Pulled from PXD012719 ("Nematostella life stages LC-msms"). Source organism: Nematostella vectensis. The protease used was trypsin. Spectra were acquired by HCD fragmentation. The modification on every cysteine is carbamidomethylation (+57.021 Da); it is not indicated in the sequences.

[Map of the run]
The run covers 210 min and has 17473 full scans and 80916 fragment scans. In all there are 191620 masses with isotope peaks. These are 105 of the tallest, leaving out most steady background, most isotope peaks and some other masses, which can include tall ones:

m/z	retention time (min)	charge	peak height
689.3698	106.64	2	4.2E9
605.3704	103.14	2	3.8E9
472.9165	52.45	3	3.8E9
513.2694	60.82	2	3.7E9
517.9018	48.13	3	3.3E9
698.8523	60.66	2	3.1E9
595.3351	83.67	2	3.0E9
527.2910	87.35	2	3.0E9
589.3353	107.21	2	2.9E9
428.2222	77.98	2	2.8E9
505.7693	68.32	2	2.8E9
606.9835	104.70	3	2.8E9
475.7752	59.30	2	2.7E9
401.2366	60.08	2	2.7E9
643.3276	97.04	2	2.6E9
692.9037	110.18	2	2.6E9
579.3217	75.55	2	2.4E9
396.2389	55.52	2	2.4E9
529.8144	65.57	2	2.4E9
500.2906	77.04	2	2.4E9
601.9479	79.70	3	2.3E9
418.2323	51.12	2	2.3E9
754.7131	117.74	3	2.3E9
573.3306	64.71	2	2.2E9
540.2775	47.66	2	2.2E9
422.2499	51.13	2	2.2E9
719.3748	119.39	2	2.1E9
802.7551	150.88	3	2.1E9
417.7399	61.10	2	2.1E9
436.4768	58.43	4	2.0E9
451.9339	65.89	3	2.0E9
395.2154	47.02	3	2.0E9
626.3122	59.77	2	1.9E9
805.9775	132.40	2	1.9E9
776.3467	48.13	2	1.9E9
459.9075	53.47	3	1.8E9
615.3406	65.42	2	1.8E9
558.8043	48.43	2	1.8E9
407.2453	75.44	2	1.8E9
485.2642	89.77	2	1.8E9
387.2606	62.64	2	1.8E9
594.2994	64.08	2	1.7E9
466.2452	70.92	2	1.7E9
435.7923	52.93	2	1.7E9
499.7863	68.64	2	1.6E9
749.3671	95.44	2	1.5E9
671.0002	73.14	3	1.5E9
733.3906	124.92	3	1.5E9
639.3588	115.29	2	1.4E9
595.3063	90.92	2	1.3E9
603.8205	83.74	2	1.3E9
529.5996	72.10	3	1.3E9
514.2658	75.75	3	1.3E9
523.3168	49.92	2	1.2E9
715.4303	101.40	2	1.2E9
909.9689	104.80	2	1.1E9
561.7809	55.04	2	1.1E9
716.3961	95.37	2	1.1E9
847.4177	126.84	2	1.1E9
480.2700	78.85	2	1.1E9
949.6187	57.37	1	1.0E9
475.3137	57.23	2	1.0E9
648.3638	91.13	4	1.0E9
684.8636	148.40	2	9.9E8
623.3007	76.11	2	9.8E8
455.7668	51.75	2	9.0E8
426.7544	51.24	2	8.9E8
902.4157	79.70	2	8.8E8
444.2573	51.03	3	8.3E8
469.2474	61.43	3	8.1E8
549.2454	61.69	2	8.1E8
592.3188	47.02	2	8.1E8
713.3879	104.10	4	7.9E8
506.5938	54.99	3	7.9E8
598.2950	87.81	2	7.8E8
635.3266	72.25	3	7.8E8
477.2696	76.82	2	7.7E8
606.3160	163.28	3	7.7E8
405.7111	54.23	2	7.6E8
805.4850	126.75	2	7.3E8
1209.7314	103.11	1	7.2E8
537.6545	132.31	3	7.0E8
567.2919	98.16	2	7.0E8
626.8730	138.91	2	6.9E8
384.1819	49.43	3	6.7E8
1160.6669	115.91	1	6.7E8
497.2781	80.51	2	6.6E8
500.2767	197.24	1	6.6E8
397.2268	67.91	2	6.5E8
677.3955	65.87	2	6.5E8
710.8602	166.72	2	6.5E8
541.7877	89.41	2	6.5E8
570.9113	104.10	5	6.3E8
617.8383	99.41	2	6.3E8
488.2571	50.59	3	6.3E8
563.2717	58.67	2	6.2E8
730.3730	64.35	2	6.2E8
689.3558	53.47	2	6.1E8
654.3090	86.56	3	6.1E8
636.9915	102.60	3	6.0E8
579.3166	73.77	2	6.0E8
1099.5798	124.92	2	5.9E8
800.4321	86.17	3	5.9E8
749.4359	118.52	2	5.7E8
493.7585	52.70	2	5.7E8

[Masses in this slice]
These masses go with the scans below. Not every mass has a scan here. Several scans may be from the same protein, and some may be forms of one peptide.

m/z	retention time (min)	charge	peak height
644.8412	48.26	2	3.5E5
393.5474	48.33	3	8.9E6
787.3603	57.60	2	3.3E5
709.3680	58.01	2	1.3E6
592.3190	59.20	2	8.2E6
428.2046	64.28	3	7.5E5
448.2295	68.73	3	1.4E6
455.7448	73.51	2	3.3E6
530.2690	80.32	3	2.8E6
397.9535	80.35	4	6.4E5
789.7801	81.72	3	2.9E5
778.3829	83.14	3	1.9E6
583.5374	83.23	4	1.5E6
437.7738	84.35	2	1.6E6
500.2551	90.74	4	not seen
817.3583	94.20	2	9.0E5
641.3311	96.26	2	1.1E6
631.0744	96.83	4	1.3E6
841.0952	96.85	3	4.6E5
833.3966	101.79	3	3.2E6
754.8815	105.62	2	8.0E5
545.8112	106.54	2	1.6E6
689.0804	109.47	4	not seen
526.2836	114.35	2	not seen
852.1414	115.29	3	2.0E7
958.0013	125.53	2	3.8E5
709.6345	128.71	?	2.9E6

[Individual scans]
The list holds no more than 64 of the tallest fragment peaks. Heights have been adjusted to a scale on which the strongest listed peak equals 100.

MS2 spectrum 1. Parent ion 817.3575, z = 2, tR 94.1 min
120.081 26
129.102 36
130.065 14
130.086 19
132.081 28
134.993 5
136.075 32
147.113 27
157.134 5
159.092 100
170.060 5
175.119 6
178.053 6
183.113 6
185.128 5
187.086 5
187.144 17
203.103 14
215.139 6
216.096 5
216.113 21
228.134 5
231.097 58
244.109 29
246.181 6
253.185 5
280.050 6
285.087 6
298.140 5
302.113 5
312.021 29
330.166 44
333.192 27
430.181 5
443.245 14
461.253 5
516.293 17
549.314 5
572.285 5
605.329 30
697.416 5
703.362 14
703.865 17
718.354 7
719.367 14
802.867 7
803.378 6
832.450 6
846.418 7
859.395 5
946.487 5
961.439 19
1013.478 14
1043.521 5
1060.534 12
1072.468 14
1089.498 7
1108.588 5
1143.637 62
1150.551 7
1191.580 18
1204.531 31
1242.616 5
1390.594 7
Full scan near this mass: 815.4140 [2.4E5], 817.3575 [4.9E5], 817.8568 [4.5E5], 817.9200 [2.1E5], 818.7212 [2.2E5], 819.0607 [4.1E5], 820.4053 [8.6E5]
Best hit: GWWDQDQEQQWK [confident, 99%]
Annotation: 129.102 (y1-H2O), 130.086 (y1-NH3), 147.113 (y1), 159.092 (W immonium), 216.113 (a2), 244.109 (b2), 333.192 (y2), 430.181 (b3), 461.253 (y3), 572.285 (y4-NH3), 718.354 (y5), 846.418 (y6), 961.439 (y7), 1072.468 (y8-NH3), 1089.498 (y8), 1204.531 (y9), 1390.594 (y10)

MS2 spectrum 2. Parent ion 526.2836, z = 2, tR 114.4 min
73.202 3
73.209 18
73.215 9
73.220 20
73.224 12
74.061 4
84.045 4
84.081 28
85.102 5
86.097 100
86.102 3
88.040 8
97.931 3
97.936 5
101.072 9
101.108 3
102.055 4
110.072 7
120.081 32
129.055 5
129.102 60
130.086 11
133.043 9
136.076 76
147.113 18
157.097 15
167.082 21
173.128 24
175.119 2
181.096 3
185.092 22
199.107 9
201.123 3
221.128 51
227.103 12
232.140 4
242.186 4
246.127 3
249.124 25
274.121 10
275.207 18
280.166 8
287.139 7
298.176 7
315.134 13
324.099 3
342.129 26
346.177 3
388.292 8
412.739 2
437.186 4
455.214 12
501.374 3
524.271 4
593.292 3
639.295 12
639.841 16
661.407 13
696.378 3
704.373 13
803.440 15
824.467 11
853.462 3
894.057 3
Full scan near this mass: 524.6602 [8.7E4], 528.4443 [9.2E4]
Best hit: TFVDMLIGR [fairly confident, 95%]
Annotation: 74.061 (a1), 86.097 (L/I immonium), 88.040 (D immonium), 120.081 (F immonium), 175.119 (y1), 221.128 (a2), 232.140 (y2), 249.124 (b2), 704.373 (y6), 803.440 (y7)

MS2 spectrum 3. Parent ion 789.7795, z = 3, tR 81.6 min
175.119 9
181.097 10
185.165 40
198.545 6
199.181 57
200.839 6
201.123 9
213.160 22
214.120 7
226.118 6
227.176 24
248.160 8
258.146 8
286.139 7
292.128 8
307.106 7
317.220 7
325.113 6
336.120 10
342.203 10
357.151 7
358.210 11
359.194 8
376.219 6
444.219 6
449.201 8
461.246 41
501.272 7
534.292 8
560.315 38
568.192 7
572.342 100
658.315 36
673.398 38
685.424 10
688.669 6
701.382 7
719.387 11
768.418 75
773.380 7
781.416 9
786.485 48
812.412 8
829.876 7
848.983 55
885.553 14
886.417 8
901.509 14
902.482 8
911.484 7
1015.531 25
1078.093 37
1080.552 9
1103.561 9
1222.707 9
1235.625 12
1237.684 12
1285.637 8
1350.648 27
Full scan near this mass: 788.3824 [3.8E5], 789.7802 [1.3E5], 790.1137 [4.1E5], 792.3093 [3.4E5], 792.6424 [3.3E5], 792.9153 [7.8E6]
Best hit: VLSSANVPKDEVDKVILVGGATR [fairly confident, 90%]
Annotation: 175.119 (y1), 185.165 (a2), 199.181 (internal-IL-CO), 201.123 (internal-LS), 213.160 (b2), 214.120 (internal-NV), 227.176 (internal-IL), 359.194 (internal-LSSA), 444.219 (y5-NH3), 461.246 (y5), 560.315 (y6), 673.398 (y7), 768.418 (b8), 786.485 (y8), 848.983 (y16(2+)), 885.553 (y9), 1078.093 (y21(2+))

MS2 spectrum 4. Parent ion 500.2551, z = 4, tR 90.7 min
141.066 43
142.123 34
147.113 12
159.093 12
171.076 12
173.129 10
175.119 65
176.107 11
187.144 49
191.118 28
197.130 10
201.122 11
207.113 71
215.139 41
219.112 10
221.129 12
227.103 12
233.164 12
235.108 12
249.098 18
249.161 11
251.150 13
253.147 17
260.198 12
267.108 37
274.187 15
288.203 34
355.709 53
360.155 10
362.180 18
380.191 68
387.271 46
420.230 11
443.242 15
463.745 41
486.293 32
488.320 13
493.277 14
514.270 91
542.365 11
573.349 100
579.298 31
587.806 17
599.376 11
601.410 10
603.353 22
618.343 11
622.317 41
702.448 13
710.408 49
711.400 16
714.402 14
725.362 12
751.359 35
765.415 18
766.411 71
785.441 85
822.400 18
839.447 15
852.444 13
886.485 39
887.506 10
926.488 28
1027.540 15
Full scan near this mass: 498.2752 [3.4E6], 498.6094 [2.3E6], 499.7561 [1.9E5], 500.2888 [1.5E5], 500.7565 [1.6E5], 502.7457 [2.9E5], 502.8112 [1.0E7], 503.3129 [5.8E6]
Best hit: LEHIEEAFTSEHWLVR via the M+2 peak [confident, 99%]
Annotation: 159.093 (W immonium), 175.119 (y1), 191.118 (internal-AF-CO), 215.139 (a2), 219.112 (internal-AF), 249.098 (internal-EH-H2O), 251.150 (internal-HI), 267.108 (internal-EH), 274.187 (y2), 355.709 (y5(2+)), 362.180 (b3-H2O), 380.191 (b3), 387.271 (y3), 420.230 (y6(2+)), 463.745 (y7(2+)), 493.277 (b4), 514.270 (y8(2+)), 573.349 (y4), 579.298 (y9-NH3(2+)), 587.806 (y9(2+)), 622.317 (b5), 710.408 (y5), 751.359 (b6), 822.400 (b7), 839.447 (y6), 926.488 (y7), 1027.540 (y8)

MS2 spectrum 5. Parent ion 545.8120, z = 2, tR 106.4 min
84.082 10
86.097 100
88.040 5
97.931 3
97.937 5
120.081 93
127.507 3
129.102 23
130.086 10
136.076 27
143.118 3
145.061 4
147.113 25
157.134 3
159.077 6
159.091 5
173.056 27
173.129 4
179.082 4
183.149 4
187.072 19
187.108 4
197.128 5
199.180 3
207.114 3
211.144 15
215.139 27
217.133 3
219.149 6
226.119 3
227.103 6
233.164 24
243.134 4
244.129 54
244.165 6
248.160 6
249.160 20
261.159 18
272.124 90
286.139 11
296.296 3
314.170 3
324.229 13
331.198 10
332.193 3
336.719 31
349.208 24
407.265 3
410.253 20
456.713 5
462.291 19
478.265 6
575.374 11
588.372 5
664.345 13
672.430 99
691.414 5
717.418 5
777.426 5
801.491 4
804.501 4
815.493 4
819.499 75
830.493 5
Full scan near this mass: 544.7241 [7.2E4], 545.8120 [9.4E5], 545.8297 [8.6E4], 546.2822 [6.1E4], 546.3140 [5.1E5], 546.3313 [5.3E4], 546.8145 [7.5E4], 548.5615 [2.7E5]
Best hit: DGVFPLLTTK [confident, 99%]
Annotation: 84.082 (K-NH3 immonium), 86.097 (L/I immonium), 88.040 (a1), 120.081 (F immonium), 129.102 (y1-H2O), 130.086 (y1-NH3), 145.061 (a2), 147.113 (y1), 173.056 (b2), 183.149 (internal-PL-CO), 197.128 (internal-LT-H2O), 211.144 (internal-PL), 215.139 (internal-LT), 244.129 (a3), 248.160 (y2), 272.124 (b3), 324.229 (internal-PLL), 331.198 (y3-H2O), 336.719 (y6(2+)), 349.208 (y3), 410.253 (y7(2+)), 462.291 (y4), 575.374 (y5), 672.430 (y6), 801.491 (y7-H2O), 819.499 (y7)

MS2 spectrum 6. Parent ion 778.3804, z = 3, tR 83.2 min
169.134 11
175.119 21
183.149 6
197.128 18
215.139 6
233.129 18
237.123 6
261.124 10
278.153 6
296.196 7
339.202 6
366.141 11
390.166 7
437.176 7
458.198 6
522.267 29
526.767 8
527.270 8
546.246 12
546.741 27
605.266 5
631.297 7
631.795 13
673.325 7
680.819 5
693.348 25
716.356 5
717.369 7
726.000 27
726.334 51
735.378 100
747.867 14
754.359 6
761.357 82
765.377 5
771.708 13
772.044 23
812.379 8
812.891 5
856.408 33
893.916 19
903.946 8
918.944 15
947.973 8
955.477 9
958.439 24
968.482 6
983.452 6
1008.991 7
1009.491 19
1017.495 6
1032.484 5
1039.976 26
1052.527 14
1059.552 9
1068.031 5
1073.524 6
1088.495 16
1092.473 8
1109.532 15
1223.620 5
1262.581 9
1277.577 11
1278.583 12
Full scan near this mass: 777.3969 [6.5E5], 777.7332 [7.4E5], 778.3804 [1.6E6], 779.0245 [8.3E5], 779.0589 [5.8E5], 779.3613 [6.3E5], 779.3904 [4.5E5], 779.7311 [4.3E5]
Best hit: QGLSHREEGDLGPVYGFQWR via the M+2 peak [fairly confident, 90%]
Annotation: 175.119 (y1), 526.767 (y8(2+)), 527.270 (y8(2+) 13C), 546.246 (b10-H2O(2+)), 546.741 (b10-NH3(2+)), 631.297 (b12-H2O(2+)), 631.795 (b12-NH3(2+)), 693.348 (y5), 771.708 (precursor-H2O(3+)), 772.044 (precursor-NH3(3+)), 856.408 (y6), 955.477 (y7), 1052.527 (y8), 1073.524 (y18(2+)), 1092.473 (b10-NH3), 1262.581 (b12-NH3)

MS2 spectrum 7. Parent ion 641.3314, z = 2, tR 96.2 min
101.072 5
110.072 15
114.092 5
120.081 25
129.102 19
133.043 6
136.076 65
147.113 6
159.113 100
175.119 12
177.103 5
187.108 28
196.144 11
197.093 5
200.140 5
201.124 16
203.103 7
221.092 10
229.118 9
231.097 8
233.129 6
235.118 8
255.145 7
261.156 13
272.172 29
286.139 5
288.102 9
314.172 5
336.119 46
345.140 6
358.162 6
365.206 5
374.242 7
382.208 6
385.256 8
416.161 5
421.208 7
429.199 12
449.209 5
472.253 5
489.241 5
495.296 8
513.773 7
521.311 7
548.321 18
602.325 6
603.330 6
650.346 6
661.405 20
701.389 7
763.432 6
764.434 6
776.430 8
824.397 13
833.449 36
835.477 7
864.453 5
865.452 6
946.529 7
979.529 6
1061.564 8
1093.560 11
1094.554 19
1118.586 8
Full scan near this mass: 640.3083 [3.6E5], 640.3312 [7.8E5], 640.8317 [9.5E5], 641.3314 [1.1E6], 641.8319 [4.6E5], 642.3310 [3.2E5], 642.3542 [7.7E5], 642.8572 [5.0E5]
Best hit: YGDLGDIYIPR [fairly confident, 90%]
Annotation: 136.076 (Y immonium), 175.119 (y1), 221.092 (b2), 255.145 (y2-NH3), 272.172 (y2), 286.139 (internal-GDL), 336.119 (b3), 385.256 (y3), 548.321 (y4), 661.405 (y5), 776.430 (y6), 833.449 (y7), 946.529 (y8), 1061.564 (y9), 1118.586 (y10)

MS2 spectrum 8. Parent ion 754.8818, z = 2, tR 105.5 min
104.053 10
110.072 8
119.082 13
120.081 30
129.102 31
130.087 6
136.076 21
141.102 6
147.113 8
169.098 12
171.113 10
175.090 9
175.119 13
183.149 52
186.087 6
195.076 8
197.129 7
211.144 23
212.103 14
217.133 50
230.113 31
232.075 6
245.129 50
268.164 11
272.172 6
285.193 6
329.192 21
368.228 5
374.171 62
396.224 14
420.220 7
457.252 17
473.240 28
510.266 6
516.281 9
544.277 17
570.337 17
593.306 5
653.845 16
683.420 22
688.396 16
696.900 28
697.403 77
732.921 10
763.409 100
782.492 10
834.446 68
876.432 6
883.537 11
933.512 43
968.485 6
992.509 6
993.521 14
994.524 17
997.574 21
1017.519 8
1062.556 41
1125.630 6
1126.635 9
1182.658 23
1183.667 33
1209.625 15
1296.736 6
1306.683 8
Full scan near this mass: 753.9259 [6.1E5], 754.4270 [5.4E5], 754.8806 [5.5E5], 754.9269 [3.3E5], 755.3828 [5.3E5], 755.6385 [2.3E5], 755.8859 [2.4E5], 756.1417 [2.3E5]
Best hit: MAPFEVAPFVSSAR [confident, 99%]
Annotation: 104.053 (M immonium), 120.081 (F immonium), 175.090 (a2), 175.119 (y1), 268.164 (internal-VAP), 374.171 (internal-PFE), 420.220 (y4), 473.240 (internal-PFEV), 544.277 (internal-PFEVA), 653.845 (y12(2+)), 763.409 (y7), 834.446 (y8), 933.512 (y9), 1062.556 (y10), 1209.625 (y11), 1306.683 (y12)

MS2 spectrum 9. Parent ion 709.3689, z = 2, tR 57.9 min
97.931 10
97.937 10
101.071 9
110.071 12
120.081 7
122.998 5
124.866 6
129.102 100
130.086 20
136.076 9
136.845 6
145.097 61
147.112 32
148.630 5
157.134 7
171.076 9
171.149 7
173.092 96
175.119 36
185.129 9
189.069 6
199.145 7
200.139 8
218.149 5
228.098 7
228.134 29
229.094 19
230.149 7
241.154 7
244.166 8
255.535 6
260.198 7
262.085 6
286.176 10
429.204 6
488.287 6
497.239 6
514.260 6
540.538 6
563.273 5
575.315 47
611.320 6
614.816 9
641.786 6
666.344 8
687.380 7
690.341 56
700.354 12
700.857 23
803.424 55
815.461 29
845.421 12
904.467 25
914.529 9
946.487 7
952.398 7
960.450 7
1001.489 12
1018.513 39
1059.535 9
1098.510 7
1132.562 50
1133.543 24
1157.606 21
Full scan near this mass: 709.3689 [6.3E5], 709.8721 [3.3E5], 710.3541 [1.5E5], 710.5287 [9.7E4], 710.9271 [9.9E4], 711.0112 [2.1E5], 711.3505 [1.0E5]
Best hit: TALNNTLDSNNIK [confident, 99%]
Annotation: 129.102 (y1-H2O), 130.086 (y1-NH3), 145.097 (a2), 147.112 (y1), 157.134 (internal-AL-CO), 173.092 (b2), 185.129 (internal-AL), 200.139 (internal-LN-CO), 228.134 (internal-LN), 229.094 (internal-NN), 260.198 (y2), 286.176 (b3), 488.287 (y4), 497.239 (b5-NH3), 514.260 (b5), 575.315 (y5), 614.816 (y11-NH3(2+)), 690.341 (y6), 700.354 (precursor-H2O(2+)), 700.857 (precursor-NH3(2+)), 803.424 (y7), 904.467 (y8), 1001.489 (y9-NH3), 1018.513 (y9), 1132.562 (y10)

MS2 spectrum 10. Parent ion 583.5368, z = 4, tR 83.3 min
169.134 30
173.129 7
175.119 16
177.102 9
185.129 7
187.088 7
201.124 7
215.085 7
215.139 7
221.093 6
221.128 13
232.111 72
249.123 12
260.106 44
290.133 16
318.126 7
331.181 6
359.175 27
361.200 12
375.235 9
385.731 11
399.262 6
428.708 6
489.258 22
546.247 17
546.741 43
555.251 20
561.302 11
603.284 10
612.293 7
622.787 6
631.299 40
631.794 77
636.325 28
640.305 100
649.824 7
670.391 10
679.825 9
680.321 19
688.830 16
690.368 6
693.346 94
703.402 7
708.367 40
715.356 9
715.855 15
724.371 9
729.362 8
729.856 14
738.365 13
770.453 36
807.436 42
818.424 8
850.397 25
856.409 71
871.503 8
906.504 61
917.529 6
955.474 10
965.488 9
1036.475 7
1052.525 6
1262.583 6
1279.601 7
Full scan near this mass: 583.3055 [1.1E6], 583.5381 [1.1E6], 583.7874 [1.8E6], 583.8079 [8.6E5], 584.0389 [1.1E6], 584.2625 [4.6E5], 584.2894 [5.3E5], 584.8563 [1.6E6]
Best hit: QGLSHREEGDLGPVYGFQWR [fairly confident, 90%]
Annotation: 173.129 (internal-LS-CO), 175.119 (y1), 201.124 (internal-LS), 221.093 (internal-YG), 331.181 (b6-H2O(2+)), 361.200 (y2), 428.708 (y6(2+)), 489.258 (y3), 546.247 (b10-H2O(2+)), 546.741 (b10-NH3(2+)), 555.251 (b10(2+)), 603.284 (b11-NH3(2+)), 631.299 (b12-H2O(2+)), 631.794 (b12-NH3(2+)), 636.325 (y4), 640.305 (b12(2+)), 679.825 (b13-H2O(2+)), 680.321 (b13-NH3(2+)), 688.830 (b13(2+)), 693.346 (y5), 729.362 (b14-H2O(2+)), 729.856 (b14-NH3(2+)), 738.365 (b14(2+)), 856.409 (y6), 955.474 (y7), 1052.525 (y8), 1262.583 (b12-NH3), 1279.601 (b12)

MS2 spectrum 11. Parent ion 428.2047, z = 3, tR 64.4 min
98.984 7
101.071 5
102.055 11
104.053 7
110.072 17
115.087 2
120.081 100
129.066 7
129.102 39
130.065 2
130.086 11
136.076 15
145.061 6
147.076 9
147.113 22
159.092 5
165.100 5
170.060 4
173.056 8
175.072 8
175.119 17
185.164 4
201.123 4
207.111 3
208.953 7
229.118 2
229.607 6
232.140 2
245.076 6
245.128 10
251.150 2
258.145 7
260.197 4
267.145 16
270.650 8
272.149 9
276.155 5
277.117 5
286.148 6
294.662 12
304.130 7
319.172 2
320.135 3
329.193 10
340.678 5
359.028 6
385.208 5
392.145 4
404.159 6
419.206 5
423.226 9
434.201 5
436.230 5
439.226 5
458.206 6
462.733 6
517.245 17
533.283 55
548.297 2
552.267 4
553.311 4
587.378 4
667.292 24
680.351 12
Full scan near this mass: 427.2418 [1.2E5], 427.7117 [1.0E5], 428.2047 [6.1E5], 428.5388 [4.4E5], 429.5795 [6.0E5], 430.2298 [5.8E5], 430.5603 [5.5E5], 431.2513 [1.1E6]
Best hit: CKDLVDEFEK [confident, 99%]
Annotation: 102.055 (E immonium), 120.081 (F immonium), 129.102 (y1-H2O), 130.086 (y1-NH3), 147.113 (y1), 258.145 (y2-H2O), 276.155 (y2), 392.145 (internal-DEF), 404.159 (b3), 423.226 (y3), 517.245 (b4), 552.267 (y4), 667.292 (y5)

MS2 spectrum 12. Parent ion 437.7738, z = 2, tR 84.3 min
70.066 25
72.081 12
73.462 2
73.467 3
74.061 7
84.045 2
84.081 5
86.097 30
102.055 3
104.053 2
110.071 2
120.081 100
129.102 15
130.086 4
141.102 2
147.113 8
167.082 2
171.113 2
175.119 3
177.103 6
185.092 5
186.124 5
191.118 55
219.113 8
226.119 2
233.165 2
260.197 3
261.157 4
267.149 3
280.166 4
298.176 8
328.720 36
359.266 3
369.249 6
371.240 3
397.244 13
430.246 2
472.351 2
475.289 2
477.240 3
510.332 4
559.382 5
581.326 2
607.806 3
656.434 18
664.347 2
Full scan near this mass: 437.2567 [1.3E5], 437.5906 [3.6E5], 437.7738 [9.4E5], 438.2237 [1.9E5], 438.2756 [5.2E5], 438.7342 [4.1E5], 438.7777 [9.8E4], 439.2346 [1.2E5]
Best hit: AFPSLVIK [confident, 99%]
Annotation: 70.066 (P immonium), 72.081 (V immonium), 84.081 (K-NH3 immonium), 86.097 (L/I immonium), 120.081 (F immonium), 129.102 (y1-H2O), 130.086 (y1-NH3), 147.113 (y1), 167.082 (internal-PS-H2O), 185.092 (internal-PS), 191.118 (a2), 219.113 (b2), 260.197 (y2), 280.166 (internal-PSL-H2O), 298.176 (internal-PSL), 328.720 (y6(2+)), 359.266 (y3), 397.244 (internal-PSLV), 472.351 (y4), 510.332 (internal-PSLVI), 559.382 (y5), 656.434 (y6)

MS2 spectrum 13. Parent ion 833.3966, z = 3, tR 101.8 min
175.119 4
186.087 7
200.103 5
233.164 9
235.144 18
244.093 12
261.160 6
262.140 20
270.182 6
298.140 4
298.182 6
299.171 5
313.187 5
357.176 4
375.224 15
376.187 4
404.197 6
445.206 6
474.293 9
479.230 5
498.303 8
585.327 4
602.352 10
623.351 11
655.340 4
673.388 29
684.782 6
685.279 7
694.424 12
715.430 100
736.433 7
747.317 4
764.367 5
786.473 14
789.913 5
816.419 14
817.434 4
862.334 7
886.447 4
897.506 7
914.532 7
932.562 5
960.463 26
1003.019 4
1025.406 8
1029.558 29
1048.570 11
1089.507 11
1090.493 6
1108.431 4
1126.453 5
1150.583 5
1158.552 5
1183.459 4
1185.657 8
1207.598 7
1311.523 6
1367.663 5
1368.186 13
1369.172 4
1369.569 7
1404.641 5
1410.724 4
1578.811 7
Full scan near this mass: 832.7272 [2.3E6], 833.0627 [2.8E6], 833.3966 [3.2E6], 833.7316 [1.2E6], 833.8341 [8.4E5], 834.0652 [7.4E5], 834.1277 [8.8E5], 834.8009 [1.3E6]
Best hit: YVDMHTDYTGQGVDQLAQVIDK via the M+2 peak [confident, 99%]
Annotation: 235.144 (a2), 262.140 (y2), 299.171 (internal-AQV), 313.187 (internal-QLA), 357.176 (internal-DQL), 375.224 (y3), 474.293 (y4), 585.327 (y5-NH3), 602.352 (y5), 673.388 (y6), 684.782 (b12(2+)), 685.279 (b12(2+) 13C), 747.317 (b6), 786.473 (y7), 862.334 (b7), 897.506 (y8-NH3), 914.532 (y8), 1025.406 (b8), 1029.558 (y9), 1126.453 (b9), 1158.552 (y21-NH3(2+)), 1185.657 (y11), 1311.523 (b11)

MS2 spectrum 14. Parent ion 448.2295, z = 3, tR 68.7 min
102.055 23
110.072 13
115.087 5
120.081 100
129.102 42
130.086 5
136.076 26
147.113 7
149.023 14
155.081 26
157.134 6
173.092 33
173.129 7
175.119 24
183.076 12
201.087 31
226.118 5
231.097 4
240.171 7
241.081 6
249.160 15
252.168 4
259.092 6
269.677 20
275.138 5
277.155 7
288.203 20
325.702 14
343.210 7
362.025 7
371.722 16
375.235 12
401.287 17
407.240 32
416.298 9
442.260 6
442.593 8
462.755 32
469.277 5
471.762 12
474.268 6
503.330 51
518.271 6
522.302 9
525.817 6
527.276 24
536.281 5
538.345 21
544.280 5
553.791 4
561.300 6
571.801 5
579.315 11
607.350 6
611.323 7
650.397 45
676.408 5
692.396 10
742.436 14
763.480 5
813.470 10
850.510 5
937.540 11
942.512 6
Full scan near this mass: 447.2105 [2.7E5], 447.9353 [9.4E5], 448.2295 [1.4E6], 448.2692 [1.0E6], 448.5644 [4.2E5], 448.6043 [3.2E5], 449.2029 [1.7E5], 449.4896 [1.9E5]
Best hit: EAAEEAGFHILR [confident, 99%]
Annotation: 102.055 (a1), 110.072 (H immonium), 120.081 (F immonium), 173.092 (a2), 175.119 (y1), 183.076 (b2-H2O), 201.087 (b2), 231.097 (internal-EE-CO), 241.081 (internal-EE-H2O), 259.092 (internal-EE), 269.677 (y4(2+)), 288.203 (y2), 343.210 (y5(2+)), 371.722 (y6(2+)), 401.287 (y3), 407.240 (y7(2+)), 462.755 (y8-H2O(2+)), 471.762 (y8(2+)), 527.276 (y9-H2O(2+)), 536.281 (y9(2+)), 538.345 (y4), 571.801 (y10(2+)), 742.436 (y6), 813.470 (y7), 942.512 (y8)
Likely also present: KYLSSLFSLRK, 3+, precursor 447.93. Ions: 147.113 (y1), 416.298 (y3), 503.330 (y4), 579.315 (b5), 650.397 (y5), 692.396 (b6), 763.480 (y6), 850.510 (y7), 937.540 (y8)

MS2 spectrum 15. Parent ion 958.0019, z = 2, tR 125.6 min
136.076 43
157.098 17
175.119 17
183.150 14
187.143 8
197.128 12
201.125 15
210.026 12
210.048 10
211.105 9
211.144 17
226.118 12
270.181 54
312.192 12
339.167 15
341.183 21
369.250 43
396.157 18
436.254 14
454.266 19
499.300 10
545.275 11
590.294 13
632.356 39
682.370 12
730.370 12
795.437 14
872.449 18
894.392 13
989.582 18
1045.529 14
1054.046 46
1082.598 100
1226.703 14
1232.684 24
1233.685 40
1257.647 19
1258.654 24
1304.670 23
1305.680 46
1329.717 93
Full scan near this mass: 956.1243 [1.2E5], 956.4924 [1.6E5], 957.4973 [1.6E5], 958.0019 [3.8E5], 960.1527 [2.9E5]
Best hit: unidentified

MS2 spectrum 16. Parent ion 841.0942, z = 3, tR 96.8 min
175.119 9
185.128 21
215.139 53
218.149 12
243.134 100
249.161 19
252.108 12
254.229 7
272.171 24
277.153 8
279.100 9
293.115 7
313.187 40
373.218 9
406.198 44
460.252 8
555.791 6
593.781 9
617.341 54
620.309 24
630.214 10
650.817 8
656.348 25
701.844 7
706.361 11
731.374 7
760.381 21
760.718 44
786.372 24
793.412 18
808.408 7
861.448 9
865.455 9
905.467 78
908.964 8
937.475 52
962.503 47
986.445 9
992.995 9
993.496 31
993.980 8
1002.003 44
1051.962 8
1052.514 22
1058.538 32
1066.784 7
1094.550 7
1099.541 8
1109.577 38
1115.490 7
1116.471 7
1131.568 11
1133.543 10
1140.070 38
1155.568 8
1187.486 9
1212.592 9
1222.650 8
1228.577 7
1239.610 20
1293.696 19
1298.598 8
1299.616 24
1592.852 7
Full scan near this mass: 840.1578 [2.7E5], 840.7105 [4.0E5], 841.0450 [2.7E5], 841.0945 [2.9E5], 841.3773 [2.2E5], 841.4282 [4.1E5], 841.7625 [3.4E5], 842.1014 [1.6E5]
Best hit: LEYLEGSHEGIALFTFNRPEAK [confident, 99%]
Annotation: 185.128 (internal-IA), 215.139 (a2), 218.149 (y2), 243.134 (b2), 249.161 (internal-YL-CO), 277.153 (internal-YL), 293.115 (internal-EY), 406.198 (b3), 760.381 (y20(3+)), 760.718 (y20(3+) 13C), 861.448 (y7), 865.455 (y15(2+)), 908.964 (y16(2+)), 937.475 (y17(2+)), 962.503 (y8), 992.995 (y18-H2O(2+)), 993.496 (y18-NH3(2+)), 1002.003 (y18(2+)), 1058.538 (y19(2+)), 1109.577 (y9), 1115.490 (b10), 1131.568 (y20-NH3(2+)), 1140.070 (y20(2+)), 1222.650 (y10), 1228.577 (b11), 1293.696 (y11), 1299.616 (b12), 1592.852 (y14)

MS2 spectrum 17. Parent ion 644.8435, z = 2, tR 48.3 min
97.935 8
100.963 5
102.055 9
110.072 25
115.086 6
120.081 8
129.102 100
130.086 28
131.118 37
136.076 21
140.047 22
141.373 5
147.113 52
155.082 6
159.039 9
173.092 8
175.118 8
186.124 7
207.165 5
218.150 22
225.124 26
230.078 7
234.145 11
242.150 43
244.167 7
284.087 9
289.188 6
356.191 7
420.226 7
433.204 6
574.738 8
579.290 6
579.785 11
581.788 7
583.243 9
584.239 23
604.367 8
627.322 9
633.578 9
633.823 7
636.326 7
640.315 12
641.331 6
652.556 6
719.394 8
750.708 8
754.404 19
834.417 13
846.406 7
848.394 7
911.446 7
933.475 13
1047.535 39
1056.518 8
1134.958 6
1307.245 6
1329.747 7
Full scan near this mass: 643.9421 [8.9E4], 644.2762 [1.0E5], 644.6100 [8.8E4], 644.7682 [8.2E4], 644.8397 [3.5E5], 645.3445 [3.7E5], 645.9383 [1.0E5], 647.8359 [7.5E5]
Best hit: LQNVDDKELSK [confident, 99%]
Annotation: 102.055 (E immonium), 129.102 (y1-H2O), 130.086 (y1-NH3), 147.113 (y1), 225.124 (b2-NH3), 234.145 (y2), 242.150 (b2), 356.191 (b3), 579.290 (y10-H2O(2+)), 579.785 (y10-NH3(2+)), 604.367 (y5), 636.326 (precursor-NH3(2+)), 719.394 (y6), 834.417 (y7), 933.475 (y8), 1047.535 (y9)

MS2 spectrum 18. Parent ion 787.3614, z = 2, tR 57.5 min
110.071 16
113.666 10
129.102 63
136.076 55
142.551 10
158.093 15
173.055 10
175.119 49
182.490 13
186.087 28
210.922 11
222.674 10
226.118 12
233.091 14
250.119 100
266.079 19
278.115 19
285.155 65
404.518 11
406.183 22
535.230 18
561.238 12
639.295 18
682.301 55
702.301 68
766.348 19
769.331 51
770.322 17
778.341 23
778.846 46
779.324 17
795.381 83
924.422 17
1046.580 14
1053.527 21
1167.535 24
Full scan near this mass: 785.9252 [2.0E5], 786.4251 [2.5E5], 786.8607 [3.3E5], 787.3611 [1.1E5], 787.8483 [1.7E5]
Best hit: NYQDKELFEACR via the M+1 peak [confident, 99%]
Annotation: 136.076 (Y immonium), 158.093 (y1-NH3), 175.119 (y1), 250.119 (a2), 278.115 (b2), 406.183 (y3), 535.230 (y4), 639.295 (y10-H2O(2+)), 682.301 (y5), 778.341 (b6), 795.381 (y6), 924.422 (y7), 1167.535 (b9)

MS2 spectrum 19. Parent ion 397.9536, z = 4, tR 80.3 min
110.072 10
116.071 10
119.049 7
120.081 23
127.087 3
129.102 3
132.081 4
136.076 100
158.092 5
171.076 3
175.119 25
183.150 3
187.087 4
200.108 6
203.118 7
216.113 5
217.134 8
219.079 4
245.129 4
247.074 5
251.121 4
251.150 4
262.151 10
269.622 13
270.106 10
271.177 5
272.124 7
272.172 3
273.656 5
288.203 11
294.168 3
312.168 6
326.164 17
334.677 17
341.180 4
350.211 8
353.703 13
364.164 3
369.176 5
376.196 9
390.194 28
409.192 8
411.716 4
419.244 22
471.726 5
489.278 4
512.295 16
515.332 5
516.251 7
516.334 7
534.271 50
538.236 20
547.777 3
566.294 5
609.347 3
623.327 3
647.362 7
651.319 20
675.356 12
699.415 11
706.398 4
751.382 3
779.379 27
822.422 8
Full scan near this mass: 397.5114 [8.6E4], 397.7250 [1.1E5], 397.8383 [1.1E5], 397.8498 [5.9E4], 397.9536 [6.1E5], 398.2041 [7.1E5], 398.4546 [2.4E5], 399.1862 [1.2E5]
Best hit: RHDELQYLDMIR [confident, 99%]
Annotation: 110.072 (H immonium), 136.076 (Y immonium), 158.092 (y1-NH3), 175.119 (y1), 219.079 (internal-DM-CO), 247.074 (internal-DM), 269.622 (b4(2+)), 271.177 (y2-NH3), 288.203 (y2), 294.168 (b2), 326.164 (b5(2+)), 390.194 (b6(2+)), 409.192 (b3), 419.244 (y3), 471.726 (b7(2+)), 534.271 (y4), 538.236 (b4), 623.327 (a5), 651.319 (b5), 751.382 (a6), 779.379 (b6)

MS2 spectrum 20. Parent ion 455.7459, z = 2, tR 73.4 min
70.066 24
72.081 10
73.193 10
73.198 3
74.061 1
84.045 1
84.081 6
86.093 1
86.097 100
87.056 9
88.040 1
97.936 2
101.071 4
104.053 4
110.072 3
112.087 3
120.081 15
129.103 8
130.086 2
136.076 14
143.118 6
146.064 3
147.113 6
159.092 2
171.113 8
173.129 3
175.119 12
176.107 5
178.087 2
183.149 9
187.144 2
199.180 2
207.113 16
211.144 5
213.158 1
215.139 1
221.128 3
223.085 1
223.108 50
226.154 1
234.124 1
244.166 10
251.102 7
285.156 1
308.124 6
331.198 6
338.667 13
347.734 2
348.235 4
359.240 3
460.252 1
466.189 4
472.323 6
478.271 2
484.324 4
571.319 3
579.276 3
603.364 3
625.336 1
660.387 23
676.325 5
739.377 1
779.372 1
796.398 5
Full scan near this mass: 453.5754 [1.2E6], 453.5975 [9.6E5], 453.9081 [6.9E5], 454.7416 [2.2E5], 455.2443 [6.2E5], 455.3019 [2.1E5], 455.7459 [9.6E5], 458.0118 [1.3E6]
Best hit: LGNFFSPK via the M+1 peak [fairly confident, 90%]
Annotation: 70.066 (P immonium), 84.081 (K-NH3 immonium), 86.097 (L/I immonium), 87.056 (N immonium), 120.081 (F immonium), 129.103 (y1-H2O), 130.086 (y1-NH3), 143.118 (a2), 147.113 (y1), 171.113 (b2), 226.154 (y2-H2O), 244.166 (y2), 285.156 (b3), 331.198 (y3), 460.252 (y4-H2O), 478.271 (y4), 625.336 (y5), 739.377 (y6), 779.372 (y7-NH3), 796.398 (y7)
Likely also present: SYGMLAIR, 2+, precursor 455.74. Ions: 175.119 (y1), 251.102 (b2), 308.124 (b3), 359.240 (y3), 472.323 (y4), 603.364 (y5), 660.387 (y6)

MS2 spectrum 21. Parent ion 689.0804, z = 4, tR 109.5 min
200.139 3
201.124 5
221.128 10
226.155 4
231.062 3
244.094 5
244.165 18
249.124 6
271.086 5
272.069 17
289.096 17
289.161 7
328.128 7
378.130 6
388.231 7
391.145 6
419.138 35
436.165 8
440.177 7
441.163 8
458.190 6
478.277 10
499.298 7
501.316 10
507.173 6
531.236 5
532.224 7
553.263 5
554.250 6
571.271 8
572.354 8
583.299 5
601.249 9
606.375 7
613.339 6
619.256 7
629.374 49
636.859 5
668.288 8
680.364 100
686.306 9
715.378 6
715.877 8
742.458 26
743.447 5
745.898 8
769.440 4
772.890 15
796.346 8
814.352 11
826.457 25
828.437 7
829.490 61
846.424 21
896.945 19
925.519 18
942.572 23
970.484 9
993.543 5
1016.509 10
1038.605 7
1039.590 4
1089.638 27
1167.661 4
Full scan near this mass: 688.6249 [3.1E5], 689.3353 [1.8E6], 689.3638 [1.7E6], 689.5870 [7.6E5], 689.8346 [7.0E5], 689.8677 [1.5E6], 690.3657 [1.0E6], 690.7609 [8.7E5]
Best hit: QVDDIDQFTFDDFEIVGYKPHPK [confident, 99%]
Annotation: 200.139 (a2), 226.155 (y2-H2O), 244.165 (y2), 378.130 (internal-FDD), 440.177 (b4-H2O), 441.163 (b4-NH3), 458.190 (b4), 478.277 (y4), 507.173 (internal-DDFE), 553.263 (b5-H2O), 554.250 (b5-NH3), 571.271 (b5), 606.375 (y5), 668.288 (b6-H2O), 686.306 (b6), 715.378 (y12(2+)), 715.877 (y12(2+) 13C), 769.440 (y6), 772.890 (y13(2+)), 796.346 (b7-H2O), 814.352 (b7), 826.457 (y7), 846.424 (y14(2+)), 896.945 (y15(2+)), 925.519 (y8), 970.484 (y16(2+)), 1038.605 (y9), 1167.661 (y10)

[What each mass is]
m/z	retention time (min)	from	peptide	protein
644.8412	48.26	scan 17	LQNVDDKELSK	dolichyl-diphosphooligosaccharide--protein glycotransferase (A7RHR8)
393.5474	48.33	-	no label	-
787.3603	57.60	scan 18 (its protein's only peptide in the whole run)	NYQDKELFEACR via the M+1 peak	COX assembly mitochondrial protein (A7RQG2) (rests on one peptide)
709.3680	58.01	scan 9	TALNNTLDSNNIK	WASH complex subunit strumpellin (A7S567)
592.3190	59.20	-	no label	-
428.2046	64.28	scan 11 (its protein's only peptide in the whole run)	CKDLVDEFEK	COX assembly mitochondrial protein (A7RQG2) (rests on one peptide)
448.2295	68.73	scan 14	EAAEEAGFHILR	Heat shock 70 kDa protein 14 (A7RF55)
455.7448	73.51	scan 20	LGNFFSPK via the M+1 peak	-
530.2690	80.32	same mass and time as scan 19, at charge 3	RHDELQYLDMIR	Thymidylate synthase (A7RH38)
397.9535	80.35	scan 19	RHDELQYLDMIR	Thymidylate synthase (A7RH38)
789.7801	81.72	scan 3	VLSSANVPKDEVDKVILVGGATR	Heat shock 70 kDa protein 14 (A7RF55)
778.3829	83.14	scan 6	QGLSHREEGDLGPVYGFQWR via the M+2 peak	Thymidylate synthase (A7RH38)
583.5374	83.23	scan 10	QGLSHREEGDLGPVYGFQWR	Thymidylate synthase (A7RH38)
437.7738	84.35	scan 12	AFPSLVIK	Thymidylate synthase (A7RH38)
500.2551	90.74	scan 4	LEHIEEAFTSEHWLVR via the M+2 peak	dolichyl-diphosphooligosaccharide--protein glycotransferase (A7RHR8)
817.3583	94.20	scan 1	GWWDQDQEQQWK	2-oxoisovalerate dehydrogenase subunit alpha (A7RZV6)
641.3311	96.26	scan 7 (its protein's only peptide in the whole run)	YGDLGDIYIPR	RRM domain-containing protein (A7S877) (rests on one peptide)
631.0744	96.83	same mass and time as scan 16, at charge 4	LEYLEGSHEGIALFTFNRPEAK	Uncharacterized protein (A7SS28)
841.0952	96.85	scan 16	LEYLEGSHEGIALFTFNRPEAK	Uncharacterized protein (A7SS28)
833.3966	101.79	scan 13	YVDMHTDYTGQGVDQLAQVIDK via the M+2 peak	Thymidylate synthase (A7RH38)
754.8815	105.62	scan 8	MAPFEVAPFVSSAR	Uncharacterized protein (A7SS28)
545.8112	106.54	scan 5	DGVFPLLTTK	Thymidylate synthase (A7RH38)
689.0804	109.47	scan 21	QVDDIDQFTFDDFEIVGYKPHPK	Thymidylate synthase (A7RH38)
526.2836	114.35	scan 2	TFVDMLIGR	WASH complex subunit strumpellin (A7S567)
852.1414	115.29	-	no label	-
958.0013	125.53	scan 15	no label	-
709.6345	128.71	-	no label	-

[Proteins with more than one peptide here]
- Scans 2 and 9: 2 peptides of WASH complex subunit strumpellin (NEMVEDRAFT_v1g105068, A7S567). These scans cover residues 220-228 and 312-324 of its 439 residues.
- Scans 3 and 14: 2 peptides of Heat shock 70 kDa protein 14 (NEMVEDRAFT_v1g79267, A7RF55). These scans cover residues 160-171 and 315-337 of its 391 residues.
- Scans 4 and 17: 2 peptides of dolichyl-diphosphooligosaccharide--protein glycotransferase (NEMVEDRAFT_v1g238356, A7RHR8). These scans cover residues 6-16 and 727-742 of its 808 residues.
- Scans 5, 6, 10, 12, 13, 19 and 21: 6 peptides of Thymidylate synthase (NEMVEDRAFT_v1g227987, A7RH38). These scans cover residues 19-30, 61-70, 114-133, 139-160, 268-275 and 277-299 of its 306 residues.
- Scans 8 and 16: 2 peptides of Uncharacterized protein (NEMVEDRAFT_v1g230812, A7SS28). These scans cover residues 50-71 and 120-133 of its 310 residues.
- Scans 11 and 18: 2 peptides of COX assembly mitochondrial protein (NEMVEDRAFT_v1g67120, A7RQG2). These scans cover residues 22-31 and 58-69 of its 81 residues.